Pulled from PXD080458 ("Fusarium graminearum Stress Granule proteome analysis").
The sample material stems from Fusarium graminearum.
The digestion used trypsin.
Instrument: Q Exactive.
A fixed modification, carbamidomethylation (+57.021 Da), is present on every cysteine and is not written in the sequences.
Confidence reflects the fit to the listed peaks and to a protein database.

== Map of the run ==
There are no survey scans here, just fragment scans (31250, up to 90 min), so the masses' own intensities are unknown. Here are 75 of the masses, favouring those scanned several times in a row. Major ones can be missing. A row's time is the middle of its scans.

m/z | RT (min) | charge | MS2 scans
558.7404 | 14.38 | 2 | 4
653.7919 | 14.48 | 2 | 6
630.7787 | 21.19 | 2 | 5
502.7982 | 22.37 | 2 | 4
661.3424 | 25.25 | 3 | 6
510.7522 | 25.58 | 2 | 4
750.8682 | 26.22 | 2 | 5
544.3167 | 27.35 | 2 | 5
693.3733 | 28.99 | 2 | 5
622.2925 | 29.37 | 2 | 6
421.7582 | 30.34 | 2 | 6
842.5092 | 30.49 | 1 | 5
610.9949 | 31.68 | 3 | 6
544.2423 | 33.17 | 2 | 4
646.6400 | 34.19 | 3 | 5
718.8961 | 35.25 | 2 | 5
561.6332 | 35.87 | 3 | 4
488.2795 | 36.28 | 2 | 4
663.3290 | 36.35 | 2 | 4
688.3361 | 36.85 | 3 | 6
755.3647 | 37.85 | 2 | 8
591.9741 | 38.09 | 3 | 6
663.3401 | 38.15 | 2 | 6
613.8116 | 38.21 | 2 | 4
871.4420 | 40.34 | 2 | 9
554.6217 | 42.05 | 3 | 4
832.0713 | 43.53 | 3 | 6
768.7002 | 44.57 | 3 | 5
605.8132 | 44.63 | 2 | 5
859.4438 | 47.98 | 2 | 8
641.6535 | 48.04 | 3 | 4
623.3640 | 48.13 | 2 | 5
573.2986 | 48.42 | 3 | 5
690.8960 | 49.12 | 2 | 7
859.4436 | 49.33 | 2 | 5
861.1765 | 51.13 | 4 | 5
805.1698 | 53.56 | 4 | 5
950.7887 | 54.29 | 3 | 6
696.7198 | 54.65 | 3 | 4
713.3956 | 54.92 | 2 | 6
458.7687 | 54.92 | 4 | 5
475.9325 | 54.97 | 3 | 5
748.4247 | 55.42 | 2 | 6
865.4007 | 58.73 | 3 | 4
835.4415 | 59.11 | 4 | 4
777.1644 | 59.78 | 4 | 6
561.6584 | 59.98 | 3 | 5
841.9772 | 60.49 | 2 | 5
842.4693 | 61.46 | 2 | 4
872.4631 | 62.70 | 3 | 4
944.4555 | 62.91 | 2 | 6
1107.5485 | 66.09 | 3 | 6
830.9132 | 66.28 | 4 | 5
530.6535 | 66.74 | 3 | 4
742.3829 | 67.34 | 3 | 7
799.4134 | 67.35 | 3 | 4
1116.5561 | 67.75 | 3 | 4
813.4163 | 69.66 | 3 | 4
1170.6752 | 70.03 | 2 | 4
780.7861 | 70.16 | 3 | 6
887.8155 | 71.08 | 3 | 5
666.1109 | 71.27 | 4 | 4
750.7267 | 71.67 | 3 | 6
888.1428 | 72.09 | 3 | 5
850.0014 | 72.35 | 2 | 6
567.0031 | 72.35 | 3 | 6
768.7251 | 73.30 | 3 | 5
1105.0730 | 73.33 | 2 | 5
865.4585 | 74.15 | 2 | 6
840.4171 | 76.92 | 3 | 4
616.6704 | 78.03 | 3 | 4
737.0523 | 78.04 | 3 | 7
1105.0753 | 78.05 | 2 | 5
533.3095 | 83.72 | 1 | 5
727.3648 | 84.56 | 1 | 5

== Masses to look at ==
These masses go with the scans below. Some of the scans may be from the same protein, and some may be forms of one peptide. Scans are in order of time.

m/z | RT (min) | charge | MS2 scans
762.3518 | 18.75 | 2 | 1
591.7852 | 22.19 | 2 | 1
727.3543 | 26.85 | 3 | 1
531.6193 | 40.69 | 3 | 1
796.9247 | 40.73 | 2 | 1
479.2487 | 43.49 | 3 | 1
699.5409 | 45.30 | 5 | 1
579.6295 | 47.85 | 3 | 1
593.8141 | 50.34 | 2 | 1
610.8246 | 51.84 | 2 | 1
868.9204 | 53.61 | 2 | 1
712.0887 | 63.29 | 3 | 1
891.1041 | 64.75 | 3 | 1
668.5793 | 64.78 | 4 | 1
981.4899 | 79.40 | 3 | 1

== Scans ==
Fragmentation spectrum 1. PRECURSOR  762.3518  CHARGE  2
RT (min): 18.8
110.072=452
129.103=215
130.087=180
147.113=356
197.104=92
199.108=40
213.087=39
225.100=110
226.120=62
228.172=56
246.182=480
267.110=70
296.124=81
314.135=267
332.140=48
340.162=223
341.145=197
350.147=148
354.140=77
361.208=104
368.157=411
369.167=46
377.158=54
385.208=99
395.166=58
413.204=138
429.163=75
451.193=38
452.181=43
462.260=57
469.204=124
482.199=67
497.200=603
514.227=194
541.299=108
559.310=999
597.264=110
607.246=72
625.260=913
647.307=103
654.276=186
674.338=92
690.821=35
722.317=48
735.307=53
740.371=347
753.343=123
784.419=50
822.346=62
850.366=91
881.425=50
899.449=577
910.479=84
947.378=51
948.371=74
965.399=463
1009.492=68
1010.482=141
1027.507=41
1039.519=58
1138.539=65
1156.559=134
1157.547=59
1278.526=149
ID: [Acetyl]-TSHEQPQDPTDVK, probability 0.99
From: Aminoglycoside phosphotransferase domain-containing protein (FUG_LOCUS465473, A0A4U9EZH2, Gibberella zeae)
Labelled peaks: y1 +K = 147.113, y2 +V = 246.182, y3 +D = 361.208, y4 +T = 462.260, y5 +P = 559.310, y6 +D = 674.338, y8 +PQ = 899.449, y9 +Q = 1027.507, y10 +E = 1156.559, y11²⁺ +H = 647.307, y12²⁺ +S = 690.821, b3 +[Acetyl]-TSH = 368.157, b4 +E = 497.200, b5 +Q = 625.260, b6 +P = 722.317, b7 +Q = 850.366, b8 +D = 965.399, b11 +PTD = 1278.526, y1-H2O = 129.103, y1-NH3 = 130.087, y2-H2O = 228.172, y5-H2O = 541.299, y9-H2O = 1009.492, y9-NH3 = 1010.482, y10-H2O = 1138.539, b2-H2O = 213.087, b3-H2O = 350.147, b5-H2O = 607.246, b8-NH3 = 948.371, a3 = 340.162, a4 = 469.204, a5 = 597.264, precursor-H2O²⁺ = 753.343, int. SH-CO = 197.104, int. PT = 199.108, int. SH = 225.100, int. QP = 226.120, int. HE = 267.110, int. DPT-H2O = 296.124, int. DPT = 314.135, int. PQD = 341.145, int. SHE = 354.140, int. HEQ-H2O = 377.158, int. HEQ = 395.166, int. PTDV = 413.204, int. DPTD = 429.163, int. SHEQ = 482.199, int. PQDPTD = 654.276, imm(H) = 110.072

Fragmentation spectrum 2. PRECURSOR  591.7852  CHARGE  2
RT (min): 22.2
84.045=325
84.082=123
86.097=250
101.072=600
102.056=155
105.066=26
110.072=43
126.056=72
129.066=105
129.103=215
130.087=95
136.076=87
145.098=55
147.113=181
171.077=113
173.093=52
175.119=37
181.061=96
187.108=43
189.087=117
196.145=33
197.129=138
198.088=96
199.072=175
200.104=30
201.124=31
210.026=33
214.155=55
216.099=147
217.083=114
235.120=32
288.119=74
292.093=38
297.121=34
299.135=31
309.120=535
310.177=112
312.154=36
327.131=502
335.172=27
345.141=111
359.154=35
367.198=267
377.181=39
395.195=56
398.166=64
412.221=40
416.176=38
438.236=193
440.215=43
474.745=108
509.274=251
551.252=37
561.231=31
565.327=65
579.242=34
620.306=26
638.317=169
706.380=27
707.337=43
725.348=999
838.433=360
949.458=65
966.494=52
ID: ESQISEAAGYK, probability 0.99
From: Mur ligase central domain-containing protein (FUG_LOCUS318379, A0A4E9E336, Gibberella zeae)
Labelled peaks: y1 +K = 147.113, y2 +Y = 310.177, y3 +G = 367.198, y4 +A = 438.236, y5 +A = 509.274, y6 +E = 638.317, y7 +S = 725.348, y8 +I = 838.433, y9 +Q = 966.494, b2 +ES = 217.083, b3 +Q = 345.141, y1-H2O = 129.103, y1-NH3 = 130.087, y6-H2O = 620.306, y7-H2O = 707.337, y9-NH3 = 949.458, y9-H2O²⁺ = 474.745, b2-H2O = 199.072, b3-H2O = 327.131, b4-H2O = 440.215, a1 = 102.056, a2 = 189.087, int. AG = 129.066, int. SQ-H2O = 198.088, int. AAG = 200.104, int. IS = 201.124, int. SQ = 216.099, int. SEA = 288.119, imm(E-H2O) = 84.045, imm(K-NH3) = 84.082, imm(L/I) = 86.097, imm(Q) = 101.072, imm(Y) = 136.076

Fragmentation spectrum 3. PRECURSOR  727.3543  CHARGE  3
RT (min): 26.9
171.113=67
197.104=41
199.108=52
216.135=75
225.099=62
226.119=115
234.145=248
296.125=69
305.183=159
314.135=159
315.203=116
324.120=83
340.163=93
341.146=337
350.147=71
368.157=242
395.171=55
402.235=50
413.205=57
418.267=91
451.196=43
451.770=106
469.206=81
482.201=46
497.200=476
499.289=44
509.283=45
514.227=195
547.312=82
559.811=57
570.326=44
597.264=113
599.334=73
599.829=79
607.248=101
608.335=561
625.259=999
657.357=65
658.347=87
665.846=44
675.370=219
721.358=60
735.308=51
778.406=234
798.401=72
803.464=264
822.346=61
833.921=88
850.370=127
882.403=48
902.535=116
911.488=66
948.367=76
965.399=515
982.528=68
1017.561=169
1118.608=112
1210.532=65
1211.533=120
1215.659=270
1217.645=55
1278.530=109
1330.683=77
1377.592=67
Relative to scan 1, the neutral mass is about 656.35 Da heavier. Shared peaks include scan 1's b3, b4, b5, b7, b8 and b11. Shifted by that mass: scan 1's y1 to 803.464 (y7 here), y2 to 902.535 (y8 here), y3 to 1017.561 (y9 here), y4 to 1118.608 (y10 here), y5 to 1215.659 (y11 here).
ID: [Acetyl]-TSHEQPQDPTDVKQEIASK, probability 0.99
From: Aminoglycoside phosphotransferase domain-containing protein (FUG_LOCUS465473, A0A4U9EZH2, Gibberella zeae)
Labelled peaks: y2 +SK = 234.145, y3 +A = 305.183, y4 +I = 418.267, y5 +E = 547.312, y6 +Q = 675.370, y7 +K = 803.464, y7²⁺ = 402.235, y8 +V = 902.535, y8²⁺ = 451.770, y9 +D = 1017.561, y9²⁺ = 509.283, y10 +T = 1118.608, y10²⁺ = 559.811, y11 +P = 1215.659, y11²⁺ = 608.335, y12 +D = 1330.683, y12²⁺ = 665.846, y14²⁺ +PQ = 778.406, b3 +[Acetyl]-TSH = 368.157, b4 +E = 497.200, b5 +Q = 625.259, b7 +PQ = 850.370, b8 +D = 965.399, b11 +PTD = 1278.530, b12 +V = 1377.592, y2-H2O = 216.135, y6-H2O = 657.357, y6-NH3 = 658.347, y11-H2O²⁺ = 599.334, y15-NH3²⁺ = 833.921, b3-H2O = 350.147, b5-H2O = 607.248, b8-NH3 = 948.367, a3 = 340.163, a4 = 469.206, a5 = 597.264, precursor-H2O³⁺ = 721.358, int. PT-CO = 171.113, int. SH-CO = 197.104, int. PT = 199.108, int. SH = 225.099, int. QP = 226.119, int. DPT-H2O = 296.125, int. DPT = 314.135, int. PQD = 341.146, int. HEQ = 395.171, int. PTDV = 413.205, int. SHEQ = 482.201, int. KQEI = 499.289

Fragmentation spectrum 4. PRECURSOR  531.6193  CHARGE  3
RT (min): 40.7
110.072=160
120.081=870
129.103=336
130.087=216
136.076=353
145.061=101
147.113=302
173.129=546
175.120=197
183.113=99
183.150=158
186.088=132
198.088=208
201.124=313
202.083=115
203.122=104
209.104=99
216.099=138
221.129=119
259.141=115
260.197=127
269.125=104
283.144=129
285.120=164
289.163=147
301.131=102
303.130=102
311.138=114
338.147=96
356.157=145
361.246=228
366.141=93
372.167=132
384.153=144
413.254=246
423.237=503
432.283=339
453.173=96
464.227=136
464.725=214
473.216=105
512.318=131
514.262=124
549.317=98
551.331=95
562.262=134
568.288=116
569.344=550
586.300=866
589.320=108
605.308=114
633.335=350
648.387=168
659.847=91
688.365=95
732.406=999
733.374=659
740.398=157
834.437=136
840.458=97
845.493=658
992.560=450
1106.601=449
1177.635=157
ID: LSGGTANFIYHATLK, probability 0.99
From: Aminoglycoside phosphotransferase domain-containing protein (FUG_LOCUS465473, A0A4U9EZH2, Gibberella zeae)
Labelled peaks: y1 +K = 147.113, y2 +L = 260.197, y3 +T = 361.246, y4 +A = 432.283, y5 +H = 569.344, y6 +Y = 732.406, y7 +I = 845.493, y8 +F = 992.560, y9 +N = 1106.601, y10 +A = 1177.635, y10²⁺ = 589.320, b2 +LS = 201.124, y1-H2O = 129.103, y1-NH3 = 130.087, y5-H2O = 551.331, y12-NH3²⁺ = 659.847, b2-H2O = 183.113, a2 = 173.129, int. SG = 145.061, int. AN = 186.088, int. GGT-H2O = 198.088, int. SGG = 202.083, int. HA = 209.104, int. GGT = 216.099, int. YH = 301.131, int. SGGT = 303.130, int. YHA = 372.167, int. HATL = 423.237, int. YHAT = 473.216, imm(H) = 110.072, imm(F) = 120.081, imm(Y) = 136.076

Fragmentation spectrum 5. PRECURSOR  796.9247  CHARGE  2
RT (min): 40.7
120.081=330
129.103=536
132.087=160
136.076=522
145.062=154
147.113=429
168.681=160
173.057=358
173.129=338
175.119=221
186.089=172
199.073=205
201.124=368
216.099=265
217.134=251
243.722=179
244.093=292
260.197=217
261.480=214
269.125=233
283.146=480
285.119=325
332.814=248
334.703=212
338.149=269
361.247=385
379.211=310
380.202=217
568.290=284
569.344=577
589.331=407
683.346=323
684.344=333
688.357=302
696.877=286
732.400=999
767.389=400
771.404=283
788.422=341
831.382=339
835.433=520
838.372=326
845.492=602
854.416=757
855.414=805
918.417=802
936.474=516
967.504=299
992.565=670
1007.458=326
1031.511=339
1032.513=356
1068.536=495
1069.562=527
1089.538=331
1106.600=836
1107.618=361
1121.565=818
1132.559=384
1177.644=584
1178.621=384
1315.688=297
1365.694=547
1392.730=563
The same neutral mass as scan 4, in a different charge state and at about the same time. Recurring here: scan 4's y3, y5, y6, y7, y8, y9, y10 and y10²⁺.
ID: LSGGTANFIYHATLK, probability 0.99
From: Aminoglycoside phosphotransferase domain-containing protein (FUG_LOCUS465473, A0A4U9EZH2, Gibberella zeae)
Labelled peaks: y1 +K = 147.113, y2 +L = 260.197, y3 +T = 361.247, y5 +HA = 569.344, y6 +Y = 732.400, y7 +I = 845.492, y8 +F = 992.565, y9 +N = 1106.600, y10 +A = 1177.644, y10²⁺ = 589.331, y13 +GGT = 1392.730, y13²⁺ = 696.877, b2 +LS = 201.124, y1-H2O = 129.103, y13-NH3²⁺ = 688.357, a2 = 173.129, precursor-NH3²⁺ = 788.422, int. GGT = 216.099, imm(F) = 120.081, imm(Y) = 136.076
Likely also present: DGAGSATLSM[Oxidation]AYAGFR [z=2] - b2 = 173.057, y1 = 175.119, b3 = 244.093, y3 = 379.211, y7 = 831.382, y8 = 918.417

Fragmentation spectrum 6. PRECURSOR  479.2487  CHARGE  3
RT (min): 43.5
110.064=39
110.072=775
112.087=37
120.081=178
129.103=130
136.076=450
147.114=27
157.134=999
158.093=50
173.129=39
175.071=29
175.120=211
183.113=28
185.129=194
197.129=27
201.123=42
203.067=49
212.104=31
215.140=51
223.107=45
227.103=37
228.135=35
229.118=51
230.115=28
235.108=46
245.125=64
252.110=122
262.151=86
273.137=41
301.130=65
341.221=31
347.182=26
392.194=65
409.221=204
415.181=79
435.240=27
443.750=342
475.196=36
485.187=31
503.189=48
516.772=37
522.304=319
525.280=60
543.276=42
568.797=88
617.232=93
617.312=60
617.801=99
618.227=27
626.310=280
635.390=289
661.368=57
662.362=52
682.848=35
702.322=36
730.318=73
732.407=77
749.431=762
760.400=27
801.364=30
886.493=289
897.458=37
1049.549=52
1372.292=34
ID: ALDSYHNILFSR, probability 0.99
From: Mur ligase central domain-containing protein (FUG_LOCUS318379, A0A4E9E336, Gibberella zeae)
Labelled peaks: y1 +R = 175.120, y2 +S = 262.151, y3 +F = 409.221, y4 +L = 522.304, y5 +I = 635.390, y6 +N = 749.431, y7 +H = 886.493, y7²⁺ = 443.750, y8 +Y = 1049.549, y8²⁺ = 525.280, y9²⁺ +S = 568.797, y10²⁺ +D = 626.310, y11²⁺ +L = 682.848, b2 +AL = 185.129, y1-NH3 = 158.093, y2-NH3 = 245.125, y3-NH3 = 392.194, y6-NH3 = 732.407, y7-NH3²⁺ = 435.240, y8-NH3²⁺ = 516.772, y10-H2O²⁺ = 617.312, y10-NH3²⁺ = 617.801, a2 = 157.134, int. DS-CO = 175.071, int. LD-CO = 201.123, int. DS = 203.067, int. NI = 228.135, int. LD = 229.118, int. FS = 235.108, int. HN = 252.110, int. YH-CO = 273.137, int. YH = 301.130, int. NIL = 341.221, int. DSYH = 503.189, imm(H) = 110.072, imm(R-NH3) = 112.087, imm(F) = 120.081, imm(Y) = 136.076

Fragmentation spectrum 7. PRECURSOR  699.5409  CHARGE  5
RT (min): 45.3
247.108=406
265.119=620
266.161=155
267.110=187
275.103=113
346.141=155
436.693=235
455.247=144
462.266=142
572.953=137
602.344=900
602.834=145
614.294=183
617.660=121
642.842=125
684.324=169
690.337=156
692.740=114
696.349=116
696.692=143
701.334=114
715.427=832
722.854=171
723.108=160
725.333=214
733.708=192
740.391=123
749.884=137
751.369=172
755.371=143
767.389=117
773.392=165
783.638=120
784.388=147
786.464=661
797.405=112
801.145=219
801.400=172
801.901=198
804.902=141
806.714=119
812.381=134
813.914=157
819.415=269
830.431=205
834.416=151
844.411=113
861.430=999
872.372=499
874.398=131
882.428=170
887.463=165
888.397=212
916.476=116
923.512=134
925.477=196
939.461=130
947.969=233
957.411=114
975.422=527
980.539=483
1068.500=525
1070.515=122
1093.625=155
ID: EYALEHYSPSTQTHKPQCDQLGHALGAWLR, probability 0.90
From: Aminoglycoside phosphotransferase domain-containing protein (FUG_LOCUS465473, A0A4U9EZH2, Gibberella zeae)
Labelled peaks: y5 = 602.344, y6 +L = 715.427, y7 +A = 786.464, y8 +H = 923.512, y8²⁺ = 462.266, y9 +G = 980.539, y10 +L = 1093.625, y15²⁺ = 861.430, y16²⁺ +K = 925.477, y18³⁺ +TH = 696.692, y22³⁺ = 834.416, y11-NH3²⁺ = 602.834, y16-H2O²⁺ = 916.476, b2-H2O = 275.103, b3-H2O = 346.141, b6-H2O = 725.333, b7-H2O = 888.397, b8-H2O = 975.422, a2 = 265.119, int. HK = 266.161, int. EH = 267.110

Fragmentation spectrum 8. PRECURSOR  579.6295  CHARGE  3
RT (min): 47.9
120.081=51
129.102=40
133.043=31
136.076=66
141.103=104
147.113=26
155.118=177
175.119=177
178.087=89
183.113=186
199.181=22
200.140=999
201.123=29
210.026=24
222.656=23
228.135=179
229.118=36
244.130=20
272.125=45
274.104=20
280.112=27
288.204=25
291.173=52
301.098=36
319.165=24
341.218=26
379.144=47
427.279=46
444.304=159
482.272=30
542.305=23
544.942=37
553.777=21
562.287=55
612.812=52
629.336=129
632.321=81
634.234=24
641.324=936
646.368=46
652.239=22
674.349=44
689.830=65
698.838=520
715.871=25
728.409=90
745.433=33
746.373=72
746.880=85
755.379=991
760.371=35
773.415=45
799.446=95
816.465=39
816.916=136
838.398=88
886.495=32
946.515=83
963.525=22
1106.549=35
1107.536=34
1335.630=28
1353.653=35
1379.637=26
ID: NILDGTCFAVSDLRR, probability 0.99
From: Aminoglycoside phosphotransferase domain-containing protein (FUG_LOCUS465473, A0A4U9EZH2, Gibberella zeae)
Labelled peaks: y1 +R = 175.119, y3 +LR = 444.304, y3²⁺ = 222.656, y5 +SD = 646.368, y6 +V = 745.433, y7 +A = 816.465, y8²⁺ +F = 482.272, y9²⁺ +C = 562.287, y10²⁺ +T = 612.812, y11²⁺ +G = 641.324, y12²⁺ +D = 698.838, y13²⁺ +L = 755.379, b2 +NI = 228.135, b3 +L = 341.218, y3-NH3 = 427.279, y4-NH3 = 542.305, y5-NH3 = 629.336, y6-NH3 = 728.409, y7-NH3 = 799.446, y8-NH3 = 946.515, y9-NH3 = 1106.549, y9-NH3²⁺ = 553.777, y11-H2O²⁺ = 632.321, y12-NH3 = 1379.637, y12-H2O²⁺ = 689.830, y13-H2O²⁺ = 746.373, a2 = 200.140, int. LD-CO = 201.123, int. LD = 229.118, int. DGT = 274.104, int. CFA = 379.144, imm(F) = 120.081, imm(C(cam)) = 133.043, y13-H2O²⁺ 13C = 746.880

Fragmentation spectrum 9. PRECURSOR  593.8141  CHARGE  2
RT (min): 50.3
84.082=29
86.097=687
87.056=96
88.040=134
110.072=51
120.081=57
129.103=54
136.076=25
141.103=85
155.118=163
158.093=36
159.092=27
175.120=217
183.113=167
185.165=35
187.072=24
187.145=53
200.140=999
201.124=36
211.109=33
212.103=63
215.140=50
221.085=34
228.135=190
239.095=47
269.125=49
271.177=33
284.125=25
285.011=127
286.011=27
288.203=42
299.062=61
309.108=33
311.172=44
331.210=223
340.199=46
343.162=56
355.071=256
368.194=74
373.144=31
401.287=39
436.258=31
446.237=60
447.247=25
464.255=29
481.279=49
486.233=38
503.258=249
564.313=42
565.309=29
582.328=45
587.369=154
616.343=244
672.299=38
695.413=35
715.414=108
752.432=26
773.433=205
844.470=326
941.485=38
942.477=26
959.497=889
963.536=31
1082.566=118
ID: NIDAGEWLIR, probability 0.99
From: Aminoglycoside phosphotransferase domain-containing protein (FUG_LOCUS465473, A0A4U9EZH2, Gibberella zeae)
Labelled peaks: y1 +R = 175.120, y2 +I = 288.203, y3 +L = 401.287, y4 +W = 587.369, y6 +GE = 773.433, y7 +A = 844.470, y8 +D = 959.497, b2 +NI = 228.135, b3 +D = 343.162, y1-NH3 = 158.093, y2-NH3 = 271.177, y8-H2O = 941.485, y8-NH3 = 942.477, b2-NH3 = 211.109, a1 = 87.056, a2 = 200.140, int. DA = 187.072, int. GEWL = 486.233, imm(L/I) = 86.097, imm(D) = 88.040, imm(W) = 159.092
Likely also present: IGPNVTIGPNVVIGDGVR [z=3] - y3 = 331.210, y4 = 446.237, b5 = 481.279, y5 = 503.258, b6 = 582.328, y6 = 616.343, b7 = 695.413, y7 = 715.414, b8 = 752.432

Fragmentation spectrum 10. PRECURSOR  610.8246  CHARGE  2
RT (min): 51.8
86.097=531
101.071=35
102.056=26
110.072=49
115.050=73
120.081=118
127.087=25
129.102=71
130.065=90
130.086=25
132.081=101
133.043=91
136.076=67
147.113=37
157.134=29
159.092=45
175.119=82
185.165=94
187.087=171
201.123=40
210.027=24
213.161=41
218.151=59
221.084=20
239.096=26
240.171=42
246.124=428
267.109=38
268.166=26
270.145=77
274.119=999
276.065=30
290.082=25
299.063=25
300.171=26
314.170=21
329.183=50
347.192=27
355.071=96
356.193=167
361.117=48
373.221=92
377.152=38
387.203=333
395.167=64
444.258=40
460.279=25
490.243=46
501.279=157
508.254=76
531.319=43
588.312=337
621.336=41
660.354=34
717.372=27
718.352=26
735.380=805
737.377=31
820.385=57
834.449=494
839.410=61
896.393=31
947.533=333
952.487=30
ID: SWLVFSGAPTR, probability 0.99
From: Mur ligase central domain-containing protein (FUG_LOCUS318379, A0A4E9E336, Gibberella zeae)
Labelled peaks: y1 +R = 175.119, y3 +PT = 373.221, y4 +A = 444.258, y5 +G = 501.279, y6 +S = 588.312, y7 +F = 735.380, y8 +V = 834.449, y9 +L = 947.533, b2 +SW = 274.119, b3 +L = 387.203, y3-NH3 = 356.193, y7-H2O = 717.372, y7-NH3 = 718.352, a2 = 246.124, int. LV-CO = 185.165, int. LV = 213.161, int. APT = 270.145, int. WL = 300.171, imm(L/I) = 86.097, imm(F) = 120.081, imm(W) = 159.092
Likely also present: EHQLLCDLCEAIEAK [z=3] - y1 = 147.113, y2 = 218.151, b2 = 267.109, y3 = 347.192, b3 = 395.167, y4 = 460.279, b4 = 508.254, y5 = 531.319, b5 = 621.336, y6 = 660.354, y7 = 820.385, b7 = 896.393

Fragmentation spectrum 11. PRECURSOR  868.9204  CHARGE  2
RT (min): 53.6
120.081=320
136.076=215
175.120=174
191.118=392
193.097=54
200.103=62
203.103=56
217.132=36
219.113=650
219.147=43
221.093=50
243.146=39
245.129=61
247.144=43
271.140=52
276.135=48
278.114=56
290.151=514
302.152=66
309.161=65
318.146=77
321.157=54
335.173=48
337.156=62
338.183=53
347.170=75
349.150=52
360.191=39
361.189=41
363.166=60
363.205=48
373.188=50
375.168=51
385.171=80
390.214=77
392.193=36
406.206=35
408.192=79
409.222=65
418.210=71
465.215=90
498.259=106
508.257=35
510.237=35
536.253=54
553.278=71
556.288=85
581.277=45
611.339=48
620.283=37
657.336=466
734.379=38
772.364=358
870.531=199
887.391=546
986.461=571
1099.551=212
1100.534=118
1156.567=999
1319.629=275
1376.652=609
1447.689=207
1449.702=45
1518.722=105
ID: AFAAGYGLVDDTFAYR, probability 0.99
From: Aminoglycoside phosphotransferase domain-containing protein (FUG_LOCUS465473, A0A4U9EZH2, Gibberella zeae)
Labelled peaks: y1 +R = 175.120, y2 +Y = 338.183, y3 +A = 409.222, y4 +F = 556.288, y5 +T = 657.336, y6 +D = 772.364, y7 +D = 887.391, y8 +V = 986.461, y9 +L = 1099.551, y10 +G = 1156.567, y11 +Y = 1319.629, y12 +G = 1376.652, y13 +A = 1447.689, y14 +A = 1518.722, b2 +AF = 219.113, b3 +A = 290.151, b4 +A = 361.189, b5 +G = 418.210, b6 +Y = 581.277, y2-NH3 = 321.157, y3-NH3 = 392.193, b7-H2O = 620.283, a2 = 191.118, a5 = 390.214, a6 = 553.278, int. GY-CO = 193.097, int. AAG = 200.103, int. GY = 221.093, int. GYG = 278.114, int. FAAG = 347.170, int. AGYG = 349.150, int. AAGY = 363.166, imm(F) = 120.081, imm(Y) = 136.076

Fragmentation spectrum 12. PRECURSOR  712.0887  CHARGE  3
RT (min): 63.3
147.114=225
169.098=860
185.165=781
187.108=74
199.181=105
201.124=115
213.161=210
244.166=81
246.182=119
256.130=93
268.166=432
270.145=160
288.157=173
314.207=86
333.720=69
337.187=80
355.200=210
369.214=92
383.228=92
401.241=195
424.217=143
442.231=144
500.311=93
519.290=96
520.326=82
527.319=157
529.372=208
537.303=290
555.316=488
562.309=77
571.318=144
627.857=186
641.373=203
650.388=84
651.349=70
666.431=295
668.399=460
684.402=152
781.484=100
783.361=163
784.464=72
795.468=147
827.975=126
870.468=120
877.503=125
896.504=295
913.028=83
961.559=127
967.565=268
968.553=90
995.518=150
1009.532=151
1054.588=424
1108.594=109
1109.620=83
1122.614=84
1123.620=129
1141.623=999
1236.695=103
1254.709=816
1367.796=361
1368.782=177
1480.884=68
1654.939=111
ID: VIPAVSSLILSSATEHGLLVK, probability 0.99
From: Histidine biosynthesis trifunctional protein (MDCFG202_LOCUS496456, A0A9N8RNC6, Gibberella zeae)
Labelled peaks: y1 +K = 147.114, y2 +V = 246.182, y5 +GLL = 529.372, y6 +H = 666.431, y6²⁺ = 333.720, y7 +E = 795.468, y9 +AT = 967.565, y10 +S = 1054.588, y11 +S = 1141.623, y11²⁺ = 571.318, y12 +L = 1254.709, y12²⁺ = 627.857, y13 +I = 1367.796, y13²⁺ = 684.402, y14 +L = 1480.884, y15²⁺ +S = 784.464, y16 +S = 1654.939, y16²⁺ = 827.975, y17²⁺ +V = 877.503, y18²⁺ +A = 913.028, y19²⁺ +P = 961.559, y19³⁺ = 641.373, b2 +VI = 213.161, y10-NH3²⁺ = 519.290, y11-H2O = 1123.620, y11-H2O²⁺ = 562.309, y12-H2O = 1236.695, a2 = 185.165, int. PA = 169.098, int. VS = 187.108, int. SL = 201.124, int. PAV = 268.166, int. SSL-H2O = 270.145, int. SSL = 288.157, int. SLI = 314.207, int. PAVS = 355.200, int. SSLI = 401.241, int. PAVSS = 442.231, int. PAVSSL = 555.316

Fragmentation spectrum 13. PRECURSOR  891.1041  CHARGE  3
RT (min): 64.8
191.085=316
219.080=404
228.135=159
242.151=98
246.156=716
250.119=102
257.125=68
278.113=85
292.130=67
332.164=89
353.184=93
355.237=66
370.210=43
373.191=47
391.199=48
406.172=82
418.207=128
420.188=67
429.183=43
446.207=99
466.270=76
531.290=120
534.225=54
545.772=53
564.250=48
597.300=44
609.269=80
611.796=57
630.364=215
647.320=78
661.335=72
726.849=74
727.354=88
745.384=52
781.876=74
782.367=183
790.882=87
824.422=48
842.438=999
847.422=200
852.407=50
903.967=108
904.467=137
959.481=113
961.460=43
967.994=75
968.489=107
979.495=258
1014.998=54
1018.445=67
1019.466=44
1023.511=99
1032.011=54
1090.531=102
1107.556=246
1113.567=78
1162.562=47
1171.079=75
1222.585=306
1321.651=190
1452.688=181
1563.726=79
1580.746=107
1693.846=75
ID: SMINYQQLLQMVDQHPDVLGDAR, probability 0.99
From: Aminoglycoside phosphotransferase domain-containing protein (FUG_LOCUS465473, A0A4U9EZH2, Gibberella zeae)
Labelled peaks: y2 +AR = 246.156, y4 +GD = 418.207, y5 +L = 531.290, y6 +V = 630.364, y7 +D = 745.384, y7²⁺ = 373.191, y8 +P = 842.438, y9 +H = 979.495, y10 +Q = 1107.556, y11 +D = 1222.585, y11²⁺ = 611.796, y12 +V = 1321.651, y12²⁺ = 661.335, y13 +M = 1452.688, y13²⁺ = 726.849, y14 +Q = 1580.746, y14²⁺ = 790.882, y15 +L = 1693.846, y15²⁺ = 847.422, y16²⁺ +L = 903.967, y17²⁺ +Q = 967.994, y18²⁺ +Q = 1032.011, b2 +SM = 219.080, b3 +I = 332.164, b4 +N = 446.207, b5 +Y = 609.269, y8-H2O = 824.422, y10-NH3 = 1090.531, y10-NH3²⁺ = 545.772, y14-NH3 = 1563.726, y14-H2O²⁺ = 781.876, y14-NH3²⁺ = 782.367, y17-NH3²⁺ = 959.481, y18-NH3²⁺ = 1023.511, b4-NH3 = 429.183, a2 = 191.085, int. IN = 228.135, int. QL = 242.151, int. NY-CO = 250.119, int. QQ = 257.125, int. NY = 278.113, int. YQ = 292.130, int. QLL = 355.237, int. QQL = 370.210, int. INY = 391.199, int. NYQ = 406.172, int. YQQ = 420.188, y13²⁺ 13C = 727.354, y16²⁺ 13C = 904.467, y17²⁺ 13C = 968.489

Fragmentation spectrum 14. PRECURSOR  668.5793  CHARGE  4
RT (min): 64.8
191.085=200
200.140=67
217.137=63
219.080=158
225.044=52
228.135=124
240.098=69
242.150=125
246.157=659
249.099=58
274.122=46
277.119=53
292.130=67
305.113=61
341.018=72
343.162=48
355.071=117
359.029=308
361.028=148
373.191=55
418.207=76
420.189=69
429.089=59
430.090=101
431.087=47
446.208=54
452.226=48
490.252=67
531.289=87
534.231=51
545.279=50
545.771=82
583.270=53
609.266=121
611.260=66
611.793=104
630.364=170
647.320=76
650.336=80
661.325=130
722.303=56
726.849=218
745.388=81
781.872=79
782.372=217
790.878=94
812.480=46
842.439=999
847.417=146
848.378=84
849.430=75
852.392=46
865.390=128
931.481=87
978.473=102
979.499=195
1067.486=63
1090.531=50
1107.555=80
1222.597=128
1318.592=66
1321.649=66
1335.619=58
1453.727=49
Same neutral mass as scan 13, at another charge and at about the same time. Recurring here: scan 13's y9, y10, y11²⁺, y12, y12²⁺, y13²⁺, y14²⁺ and y15²⁺.
ID: SMINYQQLLQMVDQHPDVLGDAR, probability 0.99
From: Aminoglycoside phosphotransferase domain-containing protein (FUG_LOCUS465473, A0A4U9EZH2, Gibberella zeae)
Labelled peaks: y2 +AR = 246.157, y4 +GD = 418.207, y5 +L = 531.289, y6 +V = 630.364, y7 +D = 745.388, y8 +P = 842.439, y9 +H = 979.499, y9²⁺ = 490.252, y10 +Q = 1107.555, y11²⁺ +D = 611.793, y12 +V = 1321.649, y12²⁺ = 661.325, y13²⁺ +M = 726.849, y14²⁺ +Q = 790.878, y15²⁺ +L = 847.417, b2 +SM = 219.080, b4 +IN = 446.208, b5 +Y = 609.266, b7 +QQ = 865.390, b8 +L = 978.473, y10-NH3 = 1090.531, y10-H2O²⁺ = 545.279, y10-NH3²⁺ = 545.771, y14-H2O²⁺ = 781.872, y14-NH3²⁺ = 782.372, a2 = 191.085, int. IN-CO = 200.140, int. IN = 228.135, int. QL = 242.150, int. YQ = 292.130, int. VDQ = 343.162, int. LQM = 373.191, int. YQQ = 420.189, int. NYQQ = 534.231

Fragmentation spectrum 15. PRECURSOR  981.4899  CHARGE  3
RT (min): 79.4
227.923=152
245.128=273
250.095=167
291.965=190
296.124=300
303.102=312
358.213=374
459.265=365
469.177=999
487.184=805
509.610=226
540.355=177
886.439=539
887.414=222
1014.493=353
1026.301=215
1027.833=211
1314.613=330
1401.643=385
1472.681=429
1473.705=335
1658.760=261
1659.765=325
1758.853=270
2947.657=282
ID: [Acetyl]-METTLPLPFLVSVASANDQPTNDGLNR, probability 0.90
From: Histidine biosynthesis trifunctional protein (MDCFG202_LOCUS496456, A0A9N8RNC6, Gibberella zeae)
Labelled peaks: y4 = 459.265, y8 = 886.439, y9 +Q = 1014.493, y12 +AND = 1314.613, y13 +S = 1401.643, y14 +A = 1472.681, y16 +SV = 1658.760, b2 +[Acetyl]-ME = 303.102, b4-H2O = 487.184, int. PF = 245.128, int. LPF = 358.213, y16 13C = 1659.765

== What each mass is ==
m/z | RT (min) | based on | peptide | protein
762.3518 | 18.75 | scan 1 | [Acetyl]-TSHEQPQDPTDVK | Aminoglycoside phosphotransferase domain-containing protein (A0A4U9EZH2)
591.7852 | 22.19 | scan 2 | ESQISEAAGYK | Mur ligase central domain-containing protein (A0A4E9E336)
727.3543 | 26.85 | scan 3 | [Acetyl]-TSHEQPQDPTDVKQEIASK | Aminoglycoside phosphotransferase domain-containing protein (A0A4U9EZH2)
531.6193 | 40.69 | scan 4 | LSGGTANFIYHATLK | Aminoglycoside phosphotransferase domain-containing protein (A0A4U9EZH2)
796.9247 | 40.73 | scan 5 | LSGGTANFIYHATLK | Aminoglycoside phosphotransferase domain-containing protein (A0A4U9EZH2)
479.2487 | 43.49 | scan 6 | ALDSYHNILFSR | Mur ligase central domain-containing protein (A0A4E9E336)
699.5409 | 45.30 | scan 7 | EYALEHYSPSTQTHKPQCDQLGHALGAWLR | Aminoglycoside phosphotransferase domain-containing protein (A0A4U9EZH2)
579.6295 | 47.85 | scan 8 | NILDGTCFAVSDLRR | Aminoglycoside phosphotransferase domain-containing protein (A0A4U9EZH2)
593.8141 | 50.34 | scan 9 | NIDAGEWLIR | Aminoglycoside phosphotransferase domain-containing protein (A0A4U9EZH2)
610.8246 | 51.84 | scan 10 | SWLVFSGAPTR | Mur ligase central domain-containing protein (A0A4E9E336)
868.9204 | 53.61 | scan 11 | AFAAGYGLVDDTFAYR | Aminoglycoside phosphotransferase domain-containing protein (A0A4U9EZH2)
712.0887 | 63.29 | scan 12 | VIPAVSSLILSSATEHGLLVK | Histidine biosynthesis trifunctional protein (A0A9N8RNC6)
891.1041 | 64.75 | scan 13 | SMINYQQLLQMVDQHPDVLGDAR | Aminoglycoside phosphotransferase domain-containing protein (A0A4U9EZH2)
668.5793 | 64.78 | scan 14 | SMINYQQLLQMVDQHPDVLGDAR | Aminoglycoside phosphotransferase domain-containing protein (A0A4U9EZH2)
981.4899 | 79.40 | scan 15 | [Acetyl]-METTLPLPFLVSVASANDQPTNDGLNR | Histidine biosynthesis trifunctional protein (A0A9N8RNC6)

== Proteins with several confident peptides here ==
- Scans 1, 3, 4, 5, 7, 8, 9, 11, 13 and 14: 8 peptides of Aminoglycoside phosphotransferase domain-containing protein (FUG_LOCUS465473, A0A4U9EZH2, Gibberella zeae). These scans cover residues 2-20, 23-52, 137-166, 195-217 and 296-321 of its 382 residues.
- Scans 2, 6 and 10: 3 peptides of Mur ligase central domain-containing protein (FUG_LOCUS318379, A0A4E9E336, Gibberella zeae). These scans cover residues 663-673, 675-685 and 712-723 of its 831 residues.
- Scans 12 and 15: 2 peptides of Histidine biosynthesis trifunctional protein (MDCFG202_LOCUS496456, A0A9N8RNC6, Gibberella zeae). These scans cover residues 1-27 and 95-115 of its 854 residues.